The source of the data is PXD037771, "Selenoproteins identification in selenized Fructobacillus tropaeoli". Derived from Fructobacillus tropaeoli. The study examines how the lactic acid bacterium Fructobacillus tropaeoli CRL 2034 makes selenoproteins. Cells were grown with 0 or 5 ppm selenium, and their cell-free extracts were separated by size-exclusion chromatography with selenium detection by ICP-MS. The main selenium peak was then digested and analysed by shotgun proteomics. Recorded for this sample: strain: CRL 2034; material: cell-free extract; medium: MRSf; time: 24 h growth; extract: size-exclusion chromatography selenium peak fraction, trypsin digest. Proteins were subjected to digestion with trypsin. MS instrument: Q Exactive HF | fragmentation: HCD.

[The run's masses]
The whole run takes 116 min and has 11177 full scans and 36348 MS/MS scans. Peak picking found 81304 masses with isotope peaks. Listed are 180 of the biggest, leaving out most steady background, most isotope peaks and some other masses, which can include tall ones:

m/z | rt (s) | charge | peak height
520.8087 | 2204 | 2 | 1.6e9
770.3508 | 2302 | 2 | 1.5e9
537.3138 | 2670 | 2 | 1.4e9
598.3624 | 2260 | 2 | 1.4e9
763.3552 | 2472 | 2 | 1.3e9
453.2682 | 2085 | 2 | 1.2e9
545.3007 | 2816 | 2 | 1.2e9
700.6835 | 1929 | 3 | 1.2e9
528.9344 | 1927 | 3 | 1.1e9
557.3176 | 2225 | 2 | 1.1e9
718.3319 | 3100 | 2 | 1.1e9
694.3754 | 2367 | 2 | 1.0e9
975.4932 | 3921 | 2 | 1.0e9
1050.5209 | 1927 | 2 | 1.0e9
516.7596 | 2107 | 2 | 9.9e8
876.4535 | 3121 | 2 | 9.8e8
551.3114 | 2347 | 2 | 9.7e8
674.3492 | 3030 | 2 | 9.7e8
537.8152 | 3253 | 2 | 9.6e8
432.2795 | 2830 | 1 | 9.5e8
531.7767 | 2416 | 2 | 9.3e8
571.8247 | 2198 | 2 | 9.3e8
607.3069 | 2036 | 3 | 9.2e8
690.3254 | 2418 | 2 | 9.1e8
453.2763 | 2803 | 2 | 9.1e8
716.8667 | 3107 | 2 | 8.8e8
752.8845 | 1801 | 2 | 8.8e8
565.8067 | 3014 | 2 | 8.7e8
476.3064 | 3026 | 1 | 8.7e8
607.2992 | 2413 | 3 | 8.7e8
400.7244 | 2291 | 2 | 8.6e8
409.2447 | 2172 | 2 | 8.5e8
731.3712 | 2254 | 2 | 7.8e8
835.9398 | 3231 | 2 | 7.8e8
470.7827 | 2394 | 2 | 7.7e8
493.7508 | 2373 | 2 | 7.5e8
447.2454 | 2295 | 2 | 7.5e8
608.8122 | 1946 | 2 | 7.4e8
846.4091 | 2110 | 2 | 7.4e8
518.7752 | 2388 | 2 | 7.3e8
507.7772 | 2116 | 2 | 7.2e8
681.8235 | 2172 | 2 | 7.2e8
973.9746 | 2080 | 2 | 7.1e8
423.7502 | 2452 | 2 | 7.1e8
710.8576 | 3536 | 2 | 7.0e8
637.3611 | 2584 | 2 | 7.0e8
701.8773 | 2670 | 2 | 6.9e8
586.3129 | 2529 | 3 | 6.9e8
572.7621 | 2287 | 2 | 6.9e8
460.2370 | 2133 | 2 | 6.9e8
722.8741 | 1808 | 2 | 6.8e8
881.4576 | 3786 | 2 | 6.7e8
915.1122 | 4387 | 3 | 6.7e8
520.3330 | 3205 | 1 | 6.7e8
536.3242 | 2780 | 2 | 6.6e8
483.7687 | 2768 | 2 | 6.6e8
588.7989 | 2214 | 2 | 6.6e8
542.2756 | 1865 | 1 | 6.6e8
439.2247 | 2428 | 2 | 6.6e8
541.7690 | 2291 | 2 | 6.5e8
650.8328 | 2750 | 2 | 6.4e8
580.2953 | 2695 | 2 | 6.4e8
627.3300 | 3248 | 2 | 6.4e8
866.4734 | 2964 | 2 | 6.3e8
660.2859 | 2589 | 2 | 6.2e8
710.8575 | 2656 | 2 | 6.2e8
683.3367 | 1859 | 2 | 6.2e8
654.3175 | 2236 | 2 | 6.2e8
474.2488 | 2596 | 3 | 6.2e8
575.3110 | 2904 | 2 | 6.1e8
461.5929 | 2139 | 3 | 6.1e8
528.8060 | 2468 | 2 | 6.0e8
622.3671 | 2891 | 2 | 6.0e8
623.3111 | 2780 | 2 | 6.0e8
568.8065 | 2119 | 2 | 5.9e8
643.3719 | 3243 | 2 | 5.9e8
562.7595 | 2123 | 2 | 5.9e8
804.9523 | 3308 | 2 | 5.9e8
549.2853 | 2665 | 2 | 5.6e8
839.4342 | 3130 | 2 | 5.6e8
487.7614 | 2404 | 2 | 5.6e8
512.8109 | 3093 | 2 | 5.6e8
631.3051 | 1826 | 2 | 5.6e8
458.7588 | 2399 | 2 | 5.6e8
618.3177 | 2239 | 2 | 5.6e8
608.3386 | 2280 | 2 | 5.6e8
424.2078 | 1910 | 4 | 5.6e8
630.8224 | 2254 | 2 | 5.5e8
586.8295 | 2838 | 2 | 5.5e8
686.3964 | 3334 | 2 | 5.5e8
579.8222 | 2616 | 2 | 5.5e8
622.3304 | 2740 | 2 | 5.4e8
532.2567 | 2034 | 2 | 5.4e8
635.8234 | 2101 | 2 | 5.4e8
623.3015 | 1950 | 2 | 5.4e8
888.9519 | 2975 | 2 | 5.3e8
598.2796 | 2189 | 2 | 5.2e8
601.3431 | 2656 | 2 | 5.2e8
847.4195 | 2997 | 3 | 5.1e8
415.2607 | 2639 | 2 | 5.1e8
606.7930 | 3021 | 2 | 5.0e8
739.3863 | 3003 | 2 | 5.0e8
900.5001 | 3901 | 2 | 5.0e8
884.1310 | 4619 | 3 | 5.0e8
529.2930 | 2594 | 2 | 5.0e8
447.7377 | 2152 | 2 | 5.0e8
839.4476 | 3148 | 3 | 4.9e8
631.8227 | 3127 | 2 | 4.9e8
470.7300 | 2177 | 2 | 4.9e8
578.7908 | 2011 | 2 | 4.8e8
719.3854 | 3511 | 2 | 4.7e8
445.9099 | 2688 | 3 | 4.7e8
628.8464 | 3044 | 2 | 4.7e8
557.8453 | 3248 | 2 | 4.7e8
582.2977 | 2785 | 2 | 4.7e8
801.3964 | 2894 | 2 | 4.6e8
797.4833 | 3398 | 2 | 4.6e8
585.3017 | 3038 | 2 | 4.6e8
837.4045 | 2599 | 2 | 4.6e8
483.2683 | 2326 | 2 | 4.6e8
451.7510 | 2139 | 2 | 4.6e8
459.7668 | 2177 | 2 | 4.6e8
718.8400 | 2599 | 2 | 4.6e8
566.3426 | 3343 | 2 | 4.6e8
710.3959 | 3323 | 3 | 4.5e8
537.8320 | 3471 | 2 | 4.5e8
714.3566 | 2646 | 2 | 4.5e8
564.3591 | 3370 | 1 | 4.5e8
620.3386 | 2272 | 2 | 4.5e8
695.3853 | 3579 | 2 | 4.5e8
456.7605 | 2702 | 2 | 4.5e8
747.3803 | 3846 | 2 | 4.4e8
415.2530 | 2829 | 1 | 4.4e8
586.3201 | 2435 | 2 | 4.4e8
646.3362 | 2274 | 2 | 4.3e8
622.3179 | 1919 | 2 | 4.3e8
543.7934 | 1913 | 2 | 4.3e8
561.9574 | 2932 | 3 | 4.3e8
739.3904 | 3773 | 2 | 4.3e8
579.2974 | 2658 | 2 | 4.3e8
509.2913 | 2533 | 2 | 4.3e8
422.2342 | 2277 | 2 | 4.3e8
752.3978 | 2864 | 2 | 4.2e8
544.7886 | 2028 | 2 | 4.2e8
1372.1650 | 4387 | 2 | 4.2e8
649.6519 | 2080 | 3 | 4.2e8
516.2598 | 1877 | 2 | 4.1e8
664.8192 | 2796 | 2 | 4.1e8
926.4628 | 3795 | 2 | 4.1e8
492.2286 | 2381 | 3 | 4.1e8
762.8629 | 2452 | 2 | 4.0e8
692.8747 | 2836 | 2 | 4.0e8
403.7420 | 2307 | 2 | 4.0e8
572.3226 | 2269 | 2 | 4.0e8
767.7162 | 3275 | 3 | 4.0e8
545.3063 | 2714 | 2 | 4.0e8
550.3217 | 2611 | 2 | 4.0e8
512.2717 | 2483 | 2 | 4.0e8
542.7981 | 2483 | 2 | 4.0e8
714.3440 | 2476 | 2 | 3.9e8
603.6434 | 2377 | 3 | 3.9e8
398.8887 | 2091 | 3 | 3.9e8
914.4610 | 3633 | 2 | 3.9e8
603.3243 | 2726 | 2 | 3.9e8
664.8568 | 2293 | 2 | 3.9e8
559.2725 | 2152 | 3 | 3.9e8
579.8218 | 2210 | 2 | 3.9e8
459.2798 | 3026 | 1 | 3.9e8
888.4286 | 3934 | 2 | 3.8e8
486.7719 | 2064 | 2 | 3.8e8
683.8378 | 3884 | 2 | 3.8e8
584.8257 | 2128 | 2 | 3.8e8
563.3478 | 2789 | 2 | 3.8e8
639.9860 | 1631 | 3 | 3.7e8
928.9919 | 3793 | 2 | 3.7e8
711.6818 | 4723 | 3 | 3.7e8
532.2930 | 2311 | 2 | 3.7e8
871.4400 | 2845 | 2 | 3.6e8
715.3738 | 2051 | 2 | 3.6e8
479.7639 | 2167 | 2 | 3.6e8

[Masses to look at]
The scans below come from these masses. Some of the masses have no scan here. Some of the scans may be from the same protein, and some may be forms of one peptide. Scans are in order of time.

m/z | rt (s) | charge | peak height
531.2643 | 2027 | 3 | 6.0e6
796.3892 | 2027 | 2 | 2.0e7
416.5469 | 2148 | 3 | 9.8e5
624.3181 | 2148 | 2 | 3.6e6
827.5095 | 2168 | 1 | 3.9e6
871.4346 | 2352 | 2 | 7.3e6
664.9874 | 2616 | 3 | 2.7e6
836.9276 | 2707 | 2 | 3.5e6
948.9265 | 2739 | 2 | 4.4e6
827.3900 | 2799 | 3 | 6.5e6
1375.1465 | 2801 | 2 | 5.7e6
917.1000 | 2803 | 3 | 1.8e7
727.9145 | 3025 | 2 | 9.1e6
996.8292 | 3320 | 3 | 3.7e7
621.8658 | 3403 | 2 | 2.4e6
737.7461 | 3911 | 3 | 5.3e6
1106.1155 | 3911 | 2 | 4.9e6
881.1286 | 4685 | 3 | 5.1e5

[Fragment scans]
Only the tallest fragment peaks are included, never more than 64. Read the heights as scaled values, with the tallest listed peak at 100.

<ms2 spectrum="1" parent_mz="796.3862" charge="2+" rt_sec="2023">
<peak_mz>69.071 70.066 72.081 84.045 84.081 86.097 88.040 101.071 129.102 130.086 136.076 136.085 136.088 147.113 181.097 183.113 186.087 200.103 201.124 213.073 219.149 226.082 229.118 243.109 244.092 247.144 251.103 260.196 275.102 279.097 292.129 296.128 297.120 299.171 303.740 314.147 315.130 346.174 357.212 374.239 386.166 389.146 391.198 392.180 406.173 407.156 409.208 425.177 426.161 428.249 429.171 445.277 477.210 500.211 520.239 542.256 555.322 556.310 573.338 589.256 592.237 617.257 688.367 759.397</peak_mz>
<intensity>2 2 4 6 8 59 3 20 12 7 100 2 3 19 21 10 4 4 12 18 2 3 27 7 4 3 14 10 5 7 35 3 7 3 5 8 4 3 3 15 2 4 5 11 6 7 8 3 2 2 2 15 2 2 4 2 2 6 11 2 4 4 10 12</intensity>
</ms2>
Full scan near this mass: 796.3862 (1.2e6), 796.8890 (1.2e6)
Peak identities:
mz,ion
147.113,y(1)
260.196,y(2)
374.239,y(3)
445.277,y(4)
573.338,y(5)
688.367,y(6)
759.397,y(7)
229.118,b(2)
392.180,b(3)
520.239,b(4)
129.102,y(1)-H2O
130.086,y(1)-NH3
357.212,y(3)-NH3
428.249,y(4)-NH3
556.310,y(5)-NH3
617.257,b(5)-NH3
201.124,a(2)
186.087,int(NA)
200.103,int(AQ)
243.109,int(QN)
244.092,int(DQ)
251.103,int(DY-CO)
279.097,int(DY)
292.129,int(YQ)
299.171,int(ANL)
314.147,int(QNA)
315.130,int(QAD)
386.166,int(AQAD)
406.173,int(YQN)
407.156,int(DYQ)
429.171,int(DQAN)
477.210,int(YQNA)
84.045,immonium Q-NH3
84.081,immonium K-NH3
86.097,immonium L/I
88.040,immonium D
101.071,immonium Q
136.076,immonium Y
Hits:
#1 IDYQNAQADQANLK (99%)
Source protein: ABC transporter substrate-binding protein (FTRO_0070270, A0A3F3H2K3)

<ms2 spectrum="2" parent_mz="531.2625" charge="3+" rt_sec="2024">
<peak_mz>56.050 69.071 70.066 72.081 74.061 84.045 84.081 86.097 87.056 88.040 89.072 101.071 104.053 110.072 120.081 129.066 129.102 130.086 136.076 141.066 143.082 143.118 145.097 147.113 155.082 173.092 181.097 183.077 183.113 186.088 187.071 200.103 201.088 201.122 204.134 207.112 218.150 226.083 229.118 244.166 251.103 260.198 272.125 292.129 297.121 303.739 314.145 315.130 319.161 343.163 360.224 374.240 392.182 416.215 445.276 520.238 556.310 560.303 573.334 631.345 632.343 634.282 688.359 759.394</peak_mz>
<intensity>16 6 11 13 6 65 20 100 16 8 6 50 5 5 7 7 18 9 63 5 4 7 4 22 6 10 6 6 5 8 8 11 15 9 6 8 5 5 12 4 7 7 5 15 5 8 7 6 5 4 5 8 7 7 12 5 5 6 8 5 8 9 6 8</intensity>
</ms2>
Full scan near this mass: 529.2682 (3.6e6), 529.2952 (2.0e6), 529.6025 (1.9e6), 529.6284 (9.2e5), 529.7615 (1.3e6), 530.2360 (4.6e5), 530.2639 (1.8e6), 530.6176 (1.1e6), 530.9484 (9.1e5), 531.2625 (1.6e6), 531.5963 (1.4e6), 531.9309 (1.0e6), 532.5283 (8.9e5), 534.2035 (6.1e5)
The same neutral mass as scan 1, at another charge and at about the same time. Recurring here: scan 1's b(4), y(1), y(2), y(3), y(4), y(5), y(6) and y(7).
Peak identities:
mz,ion
147.113,y(1)
74.061,y(1) 2+
260.198,y(2)
374.240,y(3)
445.276,y(4)
573.334,y(5)
688.359,y(6)
759.394,y(7)
229.118,b(2)
392.182,b(3)
520.238,b(4)
634.282,b(5)
129.102,y(1)-H2O
130.086,y(1)-NH3
556.310,y(5)-NH3
201.122,a(2)
314.145,int(QNA)
315.130,int(QAD)
84.045,immonium Q-NH3
84.081,immonium K-NH3
86.097,immonium L/I
87.056,immonium N
88.040,immonium D
101.071,immonium Q
136.076,immonium Y
Hits:
#1 IDYQNAQADQANLK (99%)
Source protein: ABC transporter substrate-binding protein (FTRO_0070270, A0A3F3H2K3)
Probably co-isolated: KSTPFAAQQAAEAAAK/3 at m/z 530.61, with y(2) 218.150, y(4) 360.224, y(6) 560.303, y(7) 631.345, b(6) 632.343

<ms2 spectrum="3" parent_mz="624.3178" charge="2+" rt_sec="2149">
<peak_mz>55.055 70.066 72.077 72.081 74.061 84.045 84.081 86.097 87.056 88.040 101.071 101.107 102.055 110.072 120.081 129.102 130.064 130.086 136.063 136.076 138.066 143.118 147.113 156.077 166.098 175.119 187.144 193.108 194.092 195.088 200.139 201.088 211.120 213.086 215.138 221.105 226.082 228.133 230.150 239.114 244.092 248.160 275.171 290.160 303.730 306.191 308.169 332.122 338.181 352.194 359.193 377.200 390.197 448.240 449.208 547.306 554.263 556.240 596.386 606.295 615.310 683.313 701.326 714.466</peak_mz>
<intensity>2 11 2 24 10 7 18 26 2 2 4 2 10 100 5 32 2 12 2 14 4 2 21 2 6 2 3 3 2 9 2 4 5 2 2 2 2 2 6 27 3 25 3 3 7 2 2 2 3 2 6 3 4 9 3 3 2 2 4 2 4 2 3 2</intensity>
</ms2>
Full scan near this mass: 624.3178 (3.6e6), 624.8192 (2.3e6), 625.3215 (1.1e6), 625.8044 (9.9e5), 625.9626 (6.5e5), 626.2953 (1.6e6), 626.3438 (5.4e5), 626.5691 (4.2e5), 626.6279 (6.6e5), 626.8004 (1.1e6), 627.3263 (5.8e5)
Peak identities:
mz,ion
147.113,y(1)
248.160,y(2)
377.200,y(3)
448.240,y(4)
547.306,y(5)
239.114,b(2)
352.194,b(3)
701.326,b(6)
129.102,y(1)-H2O
130.086,y(1)-NH3
230.150,y(2)-H2O
359.193,y(3)-H2O
221.105,b(2)-H2O
683.313,b(6)-H2O
211.120,a(2)
615.310,prec-H2O 2+
187.144,int(TI-CO)
201.088,int(AE)
215.138,int(TI)
72.081,immonium V
74.061,immonium T
84.045,immonium E-H2O
84.081,immonium K-NH3
86.097,immonium L/I
88.040,immonium D
101.107,immonium K
102.055,immonium E
110.072,immonium H
120.081,immonium F
Hits:
#1 HTIDSFVAETK (99%)
Source protein: Extracellular matrix binding protein (FTRO_0010700, A0A3F3H027)

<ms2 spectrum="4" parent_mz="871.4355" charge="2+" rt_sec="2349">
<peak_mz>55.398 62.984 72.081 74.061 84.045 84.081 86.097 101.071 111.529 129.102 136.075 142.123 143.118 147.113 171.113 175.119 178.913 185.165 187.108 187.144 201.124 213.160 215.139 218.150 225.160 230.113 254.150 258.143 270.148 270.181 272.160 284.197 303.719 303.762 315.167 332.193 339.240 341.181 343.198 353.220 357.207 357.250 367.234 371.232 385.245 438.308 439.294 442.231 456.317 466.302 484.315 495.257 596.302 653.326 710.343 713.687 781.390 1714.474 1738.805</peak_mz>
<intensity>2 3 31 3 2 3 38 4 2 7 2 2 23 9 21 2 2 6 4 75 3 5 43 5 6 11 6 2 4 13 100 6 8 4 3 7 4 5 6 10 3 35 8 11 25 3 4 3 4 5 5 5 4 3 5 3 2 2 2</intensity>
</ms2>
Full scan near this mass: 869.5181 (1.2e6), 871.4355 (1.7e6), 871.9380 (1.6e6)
Peak identities:
mz,ion
147.113,y(1)
218.150,y(2)
332.193,y(3)
495.257,y(4)
596.302,y(5)
653.326,y(6)
710.343,y(7)
781.390,y(8)
215.139,b(2)
272.160,b(3)
385.245,b(4)
484.315,b(5)
129.102,y(1)-H2O
201.124,y(2)-NH3
315.167,y(3)-NH3
254.150,b(3)-H2O
367.234,b(4)-H2O
466.302,b(5)-H2O
74.061,a(1)
187.144,a(2)
357.250,a(4)
456.317,a(5)
143.118,int(IG-CO)
171.113,int(IG)
185.165,int(IV-CO)
187.108,int(VS)
213.160,int(IV)
270.181,int(GIV)
284.197,int(IGI)
72.081,immonium V
84.081,immonium K-NH3
86.097,immonium L/I
136.075,immonium Y
Hits:
#1 TIGIVSTSSDAGGTYNAK (99%)
Source protein: ABC transporter substrate-binding protein (FTRO_0070270, A0A3F3H2K3)

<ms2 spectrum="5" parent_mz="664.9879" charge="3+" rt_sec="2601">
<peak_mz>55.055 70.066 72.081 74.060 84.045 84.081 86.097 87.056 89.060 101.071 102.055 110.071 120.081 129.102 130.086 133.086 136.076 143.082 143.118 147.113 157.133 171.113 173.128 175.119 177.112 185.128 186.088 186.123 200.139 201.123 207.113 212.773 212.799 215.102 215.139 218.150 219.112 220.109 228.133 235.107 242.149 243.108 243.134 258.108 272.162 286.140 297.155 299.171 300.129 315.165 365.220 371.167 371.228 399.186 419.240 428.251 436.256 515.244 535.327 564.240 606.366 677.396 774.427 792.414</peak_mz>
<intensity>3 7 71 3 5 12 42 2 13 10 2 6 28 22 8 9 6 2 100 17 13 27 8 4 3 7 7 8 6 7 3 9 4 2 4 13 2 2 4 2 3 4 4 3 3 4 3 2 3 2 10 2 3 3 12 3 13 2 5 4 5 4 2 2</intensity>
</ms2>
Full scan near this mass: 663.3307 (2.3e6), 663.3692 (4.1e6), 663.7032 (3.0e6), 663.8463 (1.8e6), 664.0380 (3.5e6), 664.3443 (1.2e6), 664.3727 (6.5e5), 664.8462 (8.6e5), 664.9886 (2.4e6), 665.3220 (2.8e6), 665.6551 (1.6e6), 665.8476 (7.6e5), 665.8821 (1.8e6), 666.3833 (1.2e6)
Peak identities: none made
Hits: no peptide assigned

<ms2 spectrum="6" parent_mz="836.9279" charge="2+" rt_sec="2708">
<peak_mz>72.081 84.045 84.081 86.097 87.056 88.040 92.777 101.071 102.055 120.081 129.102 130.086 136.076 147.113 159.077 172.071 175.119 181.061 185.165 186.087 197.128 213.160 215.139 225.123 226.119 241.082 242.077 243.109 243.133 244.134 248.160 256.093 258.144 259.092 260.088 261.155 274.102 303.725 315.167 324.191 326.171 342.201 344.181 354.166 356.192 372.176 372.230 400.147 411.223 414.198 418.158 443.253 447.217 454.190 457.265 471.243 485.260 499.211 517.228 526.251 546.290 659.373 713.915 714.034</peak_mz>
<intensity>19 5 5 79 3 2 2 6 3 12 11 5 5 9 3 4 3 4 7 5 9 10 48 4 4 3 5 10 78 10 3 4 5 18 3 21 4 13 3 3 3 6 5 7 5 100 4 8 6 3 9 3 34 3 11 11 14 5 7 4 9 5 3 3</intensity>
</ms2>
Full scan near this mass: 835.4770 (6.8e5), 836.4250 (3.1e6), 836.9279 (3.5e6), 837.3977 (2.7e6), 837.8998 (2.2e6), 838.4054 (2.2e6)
Peak identities:
mz,ion
147.113,y(1)
261.155,y(2)
447.217,y(4)
546.290,y(5)
659.373,y(6)
243.133,b(2)
372.176,b(3)
485.260,b(4)
129.102,y(1)-H2O
130.086,y(1)-NH3
225.123,b(2)-H2O
354.166,b(3)-H2O
215.139,a(2)
344.181,a(3)
457.265,a(4)
185.165,int(IV-CO)
186.087,int(GQ)
213.160,int(IV)
241.082,int(EE-H2O)
259.092,int(EE)
324.191,int(EIV-H2O)
342.201,int(EIV)
414.198,int(VGQE)
471.243,int(EEIV)
72.081,immonium V
84.045,immonium E-H2O
84.081,immonium K-NH3
86.097,immonium L/I
87.056,immonium N
88.040,immonium D
101.071,immonium Q
102.055,immonium E
Hits:
#1 IEEIVGQEDLVGENK via the M+1 peak (99%)
Source protein: Replication-associated recombination protein RarA (DNA-dependent ATPase) (RarA) (R53137_KAKDMLNK_00709, A0ABN9YTV5)

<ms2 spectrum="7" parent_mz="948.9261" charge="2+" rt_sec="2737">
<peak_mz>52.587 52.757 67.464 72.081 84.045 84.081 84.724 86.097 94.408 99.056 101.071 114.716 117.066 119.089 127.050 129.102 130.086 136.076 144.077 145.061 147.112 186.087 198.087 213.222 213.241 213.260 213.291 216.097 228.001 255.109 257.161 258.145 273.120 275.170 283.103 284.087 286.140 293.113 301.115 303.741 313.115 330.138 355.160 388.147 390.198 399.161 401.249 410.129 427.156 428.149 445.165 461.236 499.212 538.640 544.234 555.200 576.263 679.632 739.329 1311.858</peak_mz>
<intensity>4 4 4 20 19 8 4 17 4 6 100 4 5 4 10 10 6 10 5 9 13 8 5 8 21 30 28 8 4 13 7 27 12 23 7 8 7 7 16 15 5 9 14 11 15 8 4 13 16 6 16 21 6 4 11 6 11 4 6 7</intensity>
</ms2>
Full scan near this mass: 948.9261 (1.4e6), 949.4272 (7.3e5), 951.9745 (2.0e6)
Peak identities: none made
Hits: no reliable match

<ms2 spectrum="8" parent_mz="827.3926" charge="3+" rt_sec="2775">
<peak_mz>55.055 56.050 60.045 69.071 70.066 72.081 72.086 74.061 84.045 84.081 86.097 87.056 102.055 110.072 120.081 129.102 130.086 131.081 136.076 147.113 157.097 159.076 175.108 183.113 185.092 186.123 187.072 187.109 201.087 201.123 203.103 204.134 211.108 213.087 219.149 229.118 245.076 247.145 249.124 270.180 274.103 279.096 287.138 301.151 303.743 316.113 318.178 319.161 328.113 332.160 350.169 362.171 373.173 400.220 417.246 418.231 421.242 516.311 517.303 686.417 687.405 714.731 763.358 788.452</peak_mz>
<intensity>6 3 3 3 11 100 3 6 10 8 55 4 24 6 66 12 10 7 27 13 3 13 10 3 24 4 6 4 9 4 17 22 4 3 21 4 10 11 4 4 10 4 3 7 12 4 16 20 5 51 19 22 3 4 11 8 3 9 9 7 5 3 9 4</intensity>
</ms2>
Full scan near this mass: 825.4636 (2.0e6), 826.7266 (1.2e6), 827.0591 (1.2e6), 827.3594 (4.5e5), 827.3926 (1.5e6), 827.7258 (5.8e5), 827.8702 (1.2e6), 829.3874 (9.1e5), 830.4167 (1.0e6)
Peak identities: none made
Hits: unidentified

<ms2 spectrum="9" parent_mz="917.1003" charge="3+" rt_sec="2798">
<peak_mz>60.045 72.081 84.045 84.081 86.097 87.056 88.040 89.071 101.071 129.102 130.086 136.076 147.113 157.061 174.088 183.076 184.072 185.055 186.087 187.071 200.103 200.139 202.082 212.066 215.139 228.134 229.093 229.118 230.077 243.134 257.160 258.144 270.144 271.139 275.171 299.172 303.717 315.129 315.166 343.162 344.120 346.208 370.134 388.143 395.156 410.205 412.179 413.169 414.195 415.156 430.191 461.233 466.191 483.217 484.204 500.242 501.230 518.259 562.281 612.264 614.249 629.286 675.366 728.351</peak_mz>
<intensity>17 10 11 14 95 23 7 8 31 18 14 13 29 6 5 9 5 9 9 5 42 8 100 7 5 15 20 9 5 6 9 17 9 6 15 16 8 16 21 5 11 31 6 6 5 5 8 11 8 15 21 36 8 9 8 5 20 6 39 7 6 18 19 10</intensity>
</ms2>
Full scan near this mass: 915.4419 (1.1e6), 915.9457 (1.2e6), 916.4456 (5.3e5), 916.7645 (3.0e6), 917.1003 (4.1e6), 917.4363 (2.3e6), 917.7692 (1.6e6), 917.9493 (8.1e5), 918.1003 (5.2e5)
Peak identities:
mz,ion
147.113,y(1)
275.171,y(2)
346.208,y(3)
461.233,y(4)
562.281,y(5)
675.366,y(6)
202.082,b(2)
315.166,b(3)
430.191,b(4)
501.230,b(5)
629.286,b(6)
728.351,b(7)
129.102,y(1)-H2O
130.086,y(1)-NH3
257.160,y(2)-H2O
258.144,y(2)-NH3
184.072,b(2)-H2O
185.055,b(2)-NH3
412.179,b(4)-H2O
413.169,b(4)-NH3
483.217,b(5)-H2O
484.204,b(5)-NH3
612.264,b(6)-NH3
60.045,a(1)
174.088,a(2)
186.087,int(AN)
187.071,int(DA)
200.103,int(AQ)
200.139,int(NL-CO)
215.139,int(LT)
228.134,int(NL)
229.093,int(NN)
229.118,int(LD)
230.077,int(ND)
271.139,int(AQA)
299.172,int(AQV)
315.129,int(DAQ)
343.162,int(NLD)
344.120,int(NND)
414.195,int(NLDA)
415.156,int(ANND)
72.081,immonium V
84.045,immonium Q-NH3
84.081,immonium K-NH3
86.097,immonium L/I
87.056,immonium N
88.040,immonium D
101.071,immonium Q
136.076,immonium Y
Hits:
#1 SNLDAQVAQANNDINNNNYLTDAQK via the M+1 peak (95%)
Source protein: Extracellular matrix binding protein (FTRO_0010700, A0A3F3H027)

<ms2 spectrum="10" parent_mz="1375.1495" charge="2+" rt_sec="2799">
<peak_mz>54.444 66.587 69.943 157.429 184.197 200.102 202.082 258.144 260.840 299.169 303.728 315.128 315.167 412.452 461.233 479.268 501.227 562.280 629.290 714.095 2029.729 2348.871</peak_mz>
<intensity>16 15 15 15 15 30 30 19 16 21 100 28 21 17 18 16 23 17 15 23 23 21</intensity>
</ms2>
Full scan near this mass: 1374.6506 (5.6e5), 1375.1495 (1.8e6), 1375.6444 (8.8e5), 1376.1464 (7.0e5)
Peak identities:
mz,ion
461.233,y(4)
562.280,y(5)
202.082,b(2)
315.167,b(3)
501.227,b(5)
629.290,b(6)
258.144,y(2)-NH3
299.169,int(AQV)
315.128,int(DAQ)
Hits:
#1 SNLDAQVAQANNDINNNNYLTDAQK via the M+1 peak (85%)
#2 something unlisted (15%)
Source protein: Extracellular matrix binding protein (FTRO_0010700, A0A3F3H027)

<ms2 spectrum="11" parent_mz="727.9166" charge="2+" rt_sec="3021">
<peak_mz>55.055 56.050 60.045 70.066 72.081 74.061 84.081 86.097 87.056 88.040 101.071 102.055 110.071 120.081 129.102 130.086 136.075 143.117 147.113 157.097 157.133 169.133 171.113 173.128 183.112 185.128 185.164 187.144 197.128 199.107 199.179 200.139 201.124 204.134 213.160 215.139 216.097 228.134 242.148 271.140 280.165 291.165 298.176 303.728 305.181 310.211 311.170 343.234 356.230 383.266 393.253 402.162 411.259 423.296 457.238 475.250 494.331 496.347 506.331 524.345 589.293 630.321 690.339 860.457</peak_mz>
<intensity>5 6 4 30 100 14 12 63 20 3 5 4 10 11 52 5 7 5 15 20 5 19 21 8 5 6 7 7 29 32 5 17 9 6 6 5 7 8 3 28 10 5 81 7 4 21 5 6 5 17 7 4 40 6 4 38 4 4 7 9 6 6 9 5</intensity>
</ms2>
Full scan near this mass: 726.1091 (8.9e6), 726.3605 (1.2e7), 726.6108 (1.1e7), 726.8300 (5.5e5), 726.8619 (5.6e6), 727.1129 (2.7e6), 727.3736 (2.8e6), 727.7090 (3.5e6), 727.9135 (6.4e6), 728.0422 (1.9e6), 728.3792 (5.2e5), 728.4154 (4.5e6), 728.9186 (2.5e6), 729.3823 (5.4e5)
Peak identities:
mz,ion
147.113,y(1)
291.165,y(3)
475.250,y(5)
589.293,y(6)
690.339,y(7)
199.107,b(2)
298.176,b(3)
411.259,b(4)
524.345,b(5)
129.102,y(1)-H2O
130.086,y(1)-NH3
457.238,y(5)-H2O
280.165,b(3)-H2O
393.253,b(4)-H2O
506.331,b(5)-H2O
74.061,a(1)
171.113,a(2)
383.266,a(4)
496.347,a(5)
157.133,int(LA-CO)
169.133,int(PV-CO)
185.128,int(LA)
185.164,int(VI-CO)
187.144,int(IT-CO)
197.128,int(PV)
213.160,int(VI)
215.139,int(IT)
216.097,int(TN)
242.148,int(LAG)
310.211,int(PVI)
423.296,int(PVIL)
494.331,int(PVILA)
60.045,immonium S
70.066,immonium P
72.081,immonium V
84.081,immonium K-NH3
86.097,immonium L/I
87.056,immonium N
Hits:
#1 TPVILAGITNPSGSK (99%)
Source protein: ABC transporter substrate-binding protein (FTRO_0070270, A0A3F3H2K3)

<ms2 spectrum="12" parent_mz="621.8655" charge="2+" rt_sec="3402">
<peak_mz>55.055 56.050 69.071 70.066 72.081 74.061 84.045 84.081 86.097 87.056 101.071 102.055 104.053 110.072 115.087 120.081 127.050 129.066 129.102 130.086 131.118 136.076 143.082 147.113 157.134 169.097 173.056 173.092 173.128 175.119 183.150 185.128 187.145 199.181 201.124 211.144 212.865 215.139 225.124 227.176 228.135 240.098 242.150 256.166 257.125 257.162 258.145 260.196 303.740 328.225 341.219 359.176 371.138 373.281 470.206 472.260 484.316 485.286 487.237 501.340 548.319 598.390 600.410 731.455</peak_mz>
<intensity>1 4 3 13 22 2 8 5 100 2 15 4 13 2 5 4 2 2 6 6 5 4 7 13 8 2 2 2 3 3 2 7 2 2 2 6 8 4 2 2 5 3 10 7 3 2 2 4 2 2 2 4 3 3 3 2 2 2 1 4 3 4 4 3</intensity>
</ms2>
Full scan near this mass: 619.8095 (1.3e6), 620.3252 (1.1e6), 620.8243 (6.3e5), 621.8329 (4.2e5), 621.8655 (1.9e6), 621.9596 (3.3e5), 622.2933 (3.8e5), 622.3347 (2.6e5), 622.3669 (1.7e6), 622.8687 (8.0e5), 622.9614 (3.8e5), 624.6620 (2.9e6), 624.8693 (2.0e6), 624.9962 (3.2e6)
Peak identities:
mz,ion
147.113,y(1)
260.196,y(2)
373.281,y(3)
501.340,y(4)
600.410,y(5)
731.455,y(6)
143.082,b(2)
256.166,b(3)
129.102,y(1)-H2O
130.086,y(1)-NH3
484.316,y(4)-NH3
115.087,a(2)
157.134,int(AI-CO)
185.128,int(AI)
199.181,int(LI-CO)
227.176,int(LI)
228.135,int(VQ)
242.150,int(IQ)
257.125,int(QQ)
341.219,int(VQL)
359.176,int(QMV)
472.260,int(MVQL)
487.237,int(QQMV)
72.081,immonium V
84.045,immonium Q-NH3
84.081,immonium K-NH3
86.097,immonium L/I
101.071,immonium Q
104.053,immonium M
Hits:
#1 AAIQQMVQLIK (99%)
Source protein: Acetyl esterase/lipase (Aes) (R53137_KAKDMLNK_00007, A0ABM9ML42)

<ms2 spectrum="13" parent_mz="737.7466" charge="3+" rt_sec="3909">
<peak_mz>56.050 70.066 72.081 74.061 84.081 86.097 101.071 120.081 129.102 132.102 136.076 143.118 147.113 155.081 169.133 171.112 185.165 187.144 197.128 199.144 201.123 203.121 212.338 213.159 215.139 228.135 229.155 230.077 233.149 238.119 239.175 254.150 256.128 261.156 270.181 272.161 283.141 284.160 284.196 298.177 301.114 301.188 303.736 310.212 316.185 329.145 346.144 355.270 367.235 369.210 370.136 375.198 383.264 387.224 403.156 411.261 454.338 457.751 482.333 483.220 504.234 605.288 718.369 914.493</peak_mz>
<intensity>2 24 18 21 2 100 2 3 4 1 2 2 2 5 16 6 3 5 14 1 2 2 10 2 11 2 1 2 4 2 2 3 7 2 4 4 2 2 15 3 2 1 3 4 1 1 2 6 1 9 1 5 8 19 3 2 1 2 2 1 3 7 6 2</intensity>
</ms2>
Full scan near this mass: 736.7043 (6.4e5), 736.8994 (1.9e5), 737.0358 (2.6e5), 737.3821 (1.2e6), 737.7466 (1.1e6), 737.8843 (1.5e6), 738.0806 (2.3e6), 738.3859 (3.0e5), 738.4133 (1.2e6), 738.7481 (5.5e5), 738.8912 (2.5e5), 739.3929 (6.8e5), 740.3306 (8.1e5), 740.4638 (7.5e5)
Peak identities:
mz,ion
147.113,y(1)
74.061,y(1) 2+
261.156,y(2)
375.198,y(3)
504.234,y(4)
605.288,y(5)
718.369,y(6)
914.493,y(8)
457.751,y(8) 2+
171.112,b(2)
284.196,b(3)
383.264,b(4)
482.333,b(5)
129.102,y(1)-H2O
143.118,a(2)
355.270,a(4)
454.338,a(5)
169.133,int(PV-CO)
185.165,int(LV-CO)
187.144,int(LT-CO)
197.128,int(PV)
199.144,int(VV)
201.123,int(SL)
213.159,int(LV)
215.139,int(LT)
230.077,int(ND)
254.150,int(ASL-H2O)
270.181,int(GLV)
272.161,int(ASL)
298.177,int(TPV)
301.114,int(NDA)
310.212,int(PVL)
316.185,int(TLT)
329.145,int(VND)
411.261,int(LTPV)
70.066,immonium P
72.081,immonium V
84.081,immonium K-NH3
86.097,immonium L/I
Hits:
#1 LGLVVNDASLTLTPVLTENNK (99%)
Source protein: DUF998 domain-containing protein (FTRO_0080090, A0A3F3HGG0)

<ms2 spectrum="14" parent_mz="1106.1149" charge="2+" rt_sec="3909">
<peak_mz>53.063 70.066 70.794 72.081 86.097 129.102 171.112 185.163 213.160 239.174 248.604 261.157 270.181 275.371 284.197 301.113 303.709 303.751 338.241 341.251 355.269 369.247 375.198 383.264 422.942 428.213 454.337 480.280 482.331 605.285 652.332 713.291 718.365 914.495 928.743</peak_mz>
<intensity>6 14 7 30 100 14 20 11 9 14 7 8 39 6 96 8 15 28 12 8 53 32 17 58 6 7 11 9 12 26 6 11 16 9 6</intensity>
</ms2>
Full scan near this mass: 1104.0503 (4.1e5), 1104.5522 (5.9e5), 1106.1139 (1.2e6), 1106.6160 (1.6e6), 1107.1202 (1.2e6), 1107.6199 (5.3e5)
Same neutral mass as scan 13, in a different charge state and at about the same time. Recurring here: that scan's b(3), b(4), b(5), y(2), y(3), y(5), y(6) and y(8).
Peak identities:
mz,ion
261.157,y(2)
375.198,y(3)
605.285,y(5)
718.365,y(6)
914.495,y(8)
171.112,b(2)
284.197,b(3)
383.264,b(4)
482.331,b(5)
129.102,y(1)-H2O
355.269,a(4)
454.337,a(5)
185.163,int(LV-CO)
213.160,int(LV)
270.181,int(GLV)
301.113,int(NDA)
369.247,int(GLVV)
428.213,int(VVND)
70.066,immonium P
72.081,immonium V
86.097,immonium L/I
Hits:
#1 LGLVVNDASLTLTPVLTENNK (90%)
Source protein: DUF998 domain-containing protein (FTRO_0080090, A0A3F3HGG0)

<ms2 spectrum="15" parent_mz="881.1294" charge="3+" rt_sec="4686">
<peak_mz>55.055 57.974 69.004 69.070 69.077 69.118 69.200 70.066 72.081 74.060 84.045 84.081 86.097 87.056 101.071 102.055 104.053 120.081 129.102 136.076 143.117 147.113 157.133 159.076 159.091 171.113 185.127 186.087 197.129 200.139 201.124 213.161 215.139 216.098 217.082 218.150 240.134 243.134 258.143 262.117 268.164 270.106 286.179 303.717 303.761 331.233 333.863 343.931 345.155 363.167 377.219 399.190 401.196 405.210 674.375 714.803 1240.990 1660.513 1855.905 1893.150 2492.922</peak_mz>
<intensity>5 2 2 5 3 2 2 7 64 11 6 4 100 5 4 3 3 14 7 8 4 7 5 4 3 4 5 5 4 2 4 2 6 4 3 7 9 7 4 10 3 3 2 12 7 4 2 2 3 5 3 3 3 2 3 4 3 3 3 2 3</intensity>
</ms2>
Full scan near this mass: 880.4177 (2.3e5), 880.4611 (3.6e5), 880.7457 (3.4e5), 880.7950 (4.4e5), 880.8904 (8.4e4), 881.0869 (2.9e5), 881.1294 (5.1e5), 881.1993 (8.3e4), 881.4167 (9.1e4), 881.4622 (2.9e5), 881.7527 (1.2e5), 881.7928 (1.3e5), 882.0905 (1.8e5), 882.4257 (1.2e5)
Peak identities: none made
Hits: unassigned

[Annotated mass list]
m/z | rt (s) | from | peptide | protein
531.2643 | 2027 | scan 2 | IDYQNAQADQANLK | ABC transporter substrate-binding protein (A0A3F3H2K3)
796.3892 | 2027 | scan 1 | IDYQNAQADQANLK | ABC transporter substrate-binding protein (A0A3F3H2K3)
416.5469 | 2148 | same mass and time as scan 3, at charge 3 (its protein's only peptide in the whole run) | HTIDSFVAETK | Extracellular matrix binding protein (A0A3F3H027) (rests on one peptide)
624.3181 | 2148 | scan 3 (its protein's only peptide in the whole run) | HTIDSFVAETK | Extracellular matrix binding protein (A0A3F3H027) (rests on one peptide)
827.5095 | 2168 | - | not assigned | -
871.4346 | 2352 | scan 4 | TIGIVSTSSDAGGTYNAK | ABC transporter substrate-binding protein (A0A3F3H2K3)
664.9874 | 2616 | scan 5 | not assigned | -
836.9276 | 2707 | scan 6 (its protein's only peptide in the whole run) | IEEIVGQEDLVGENK via the M+1 peak | Replication-associated recombination protein RarA (DNA-dependent ATPase) (RarA) (A0ABN9YTV5) (rests on one peptide)
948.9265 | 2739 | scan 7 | not assigned | -
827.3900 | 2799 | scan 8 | not assigned | -
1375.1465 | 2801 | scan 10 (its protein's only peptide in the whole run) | SNLDAQVAQANNDINNNNYLTDAQK via the M+1 peak | Extracellular matrix binding protein (A0A3F3H027) (rests on one peptide)
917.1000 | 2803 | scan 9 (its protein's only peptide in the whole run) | SNLDAQVAQANNDINNNNYLTDAQK via the M+1 peak | Extracellular matrix binding protein (A0A3F3H027) (rests on one peptide)
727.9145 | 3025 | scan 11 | TPVILAGITNPSGSK | ABC transporter substrate-binding protein (A0A3F3H2K3)
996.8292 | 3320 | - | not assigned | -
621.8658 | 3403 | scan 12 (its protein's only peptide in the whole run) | AAIQQMVQLIK | Acetyl esterase/lipase (Aes) (A0ABM9ML42) (rests on one peptide)
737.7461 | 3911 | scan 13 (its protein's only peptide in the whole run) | LGLVVNDASLTLTPVLTENNK | DUF998 domain-containing protein (A0A3F3HGG0) (rests on one peptide)
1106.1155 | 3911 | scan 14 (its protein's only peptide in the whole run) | LGLVVNDASLTLTPVLTENNK | DUF998 domain-containing protein (A0A3F3HGG0) (rests on one peptide)
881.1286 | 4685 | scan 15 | not assigned | -

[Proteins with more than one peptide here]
- Scans 1, 2, 4 and 11: 3 peptides of ABC transporter substrate-binding protein (FTRO_0070270, A0A3F3H2K3). These scans cover residues 72-85, 118-132 and 169-186 of its 333 residues.
- Scans 3, 9 and 10: 2 peptides of Extracellular matrix binding protein (FTRO_0010700, A0A3F3H027). These scans cover residues 26-50 and 143-153 of its 329 residues.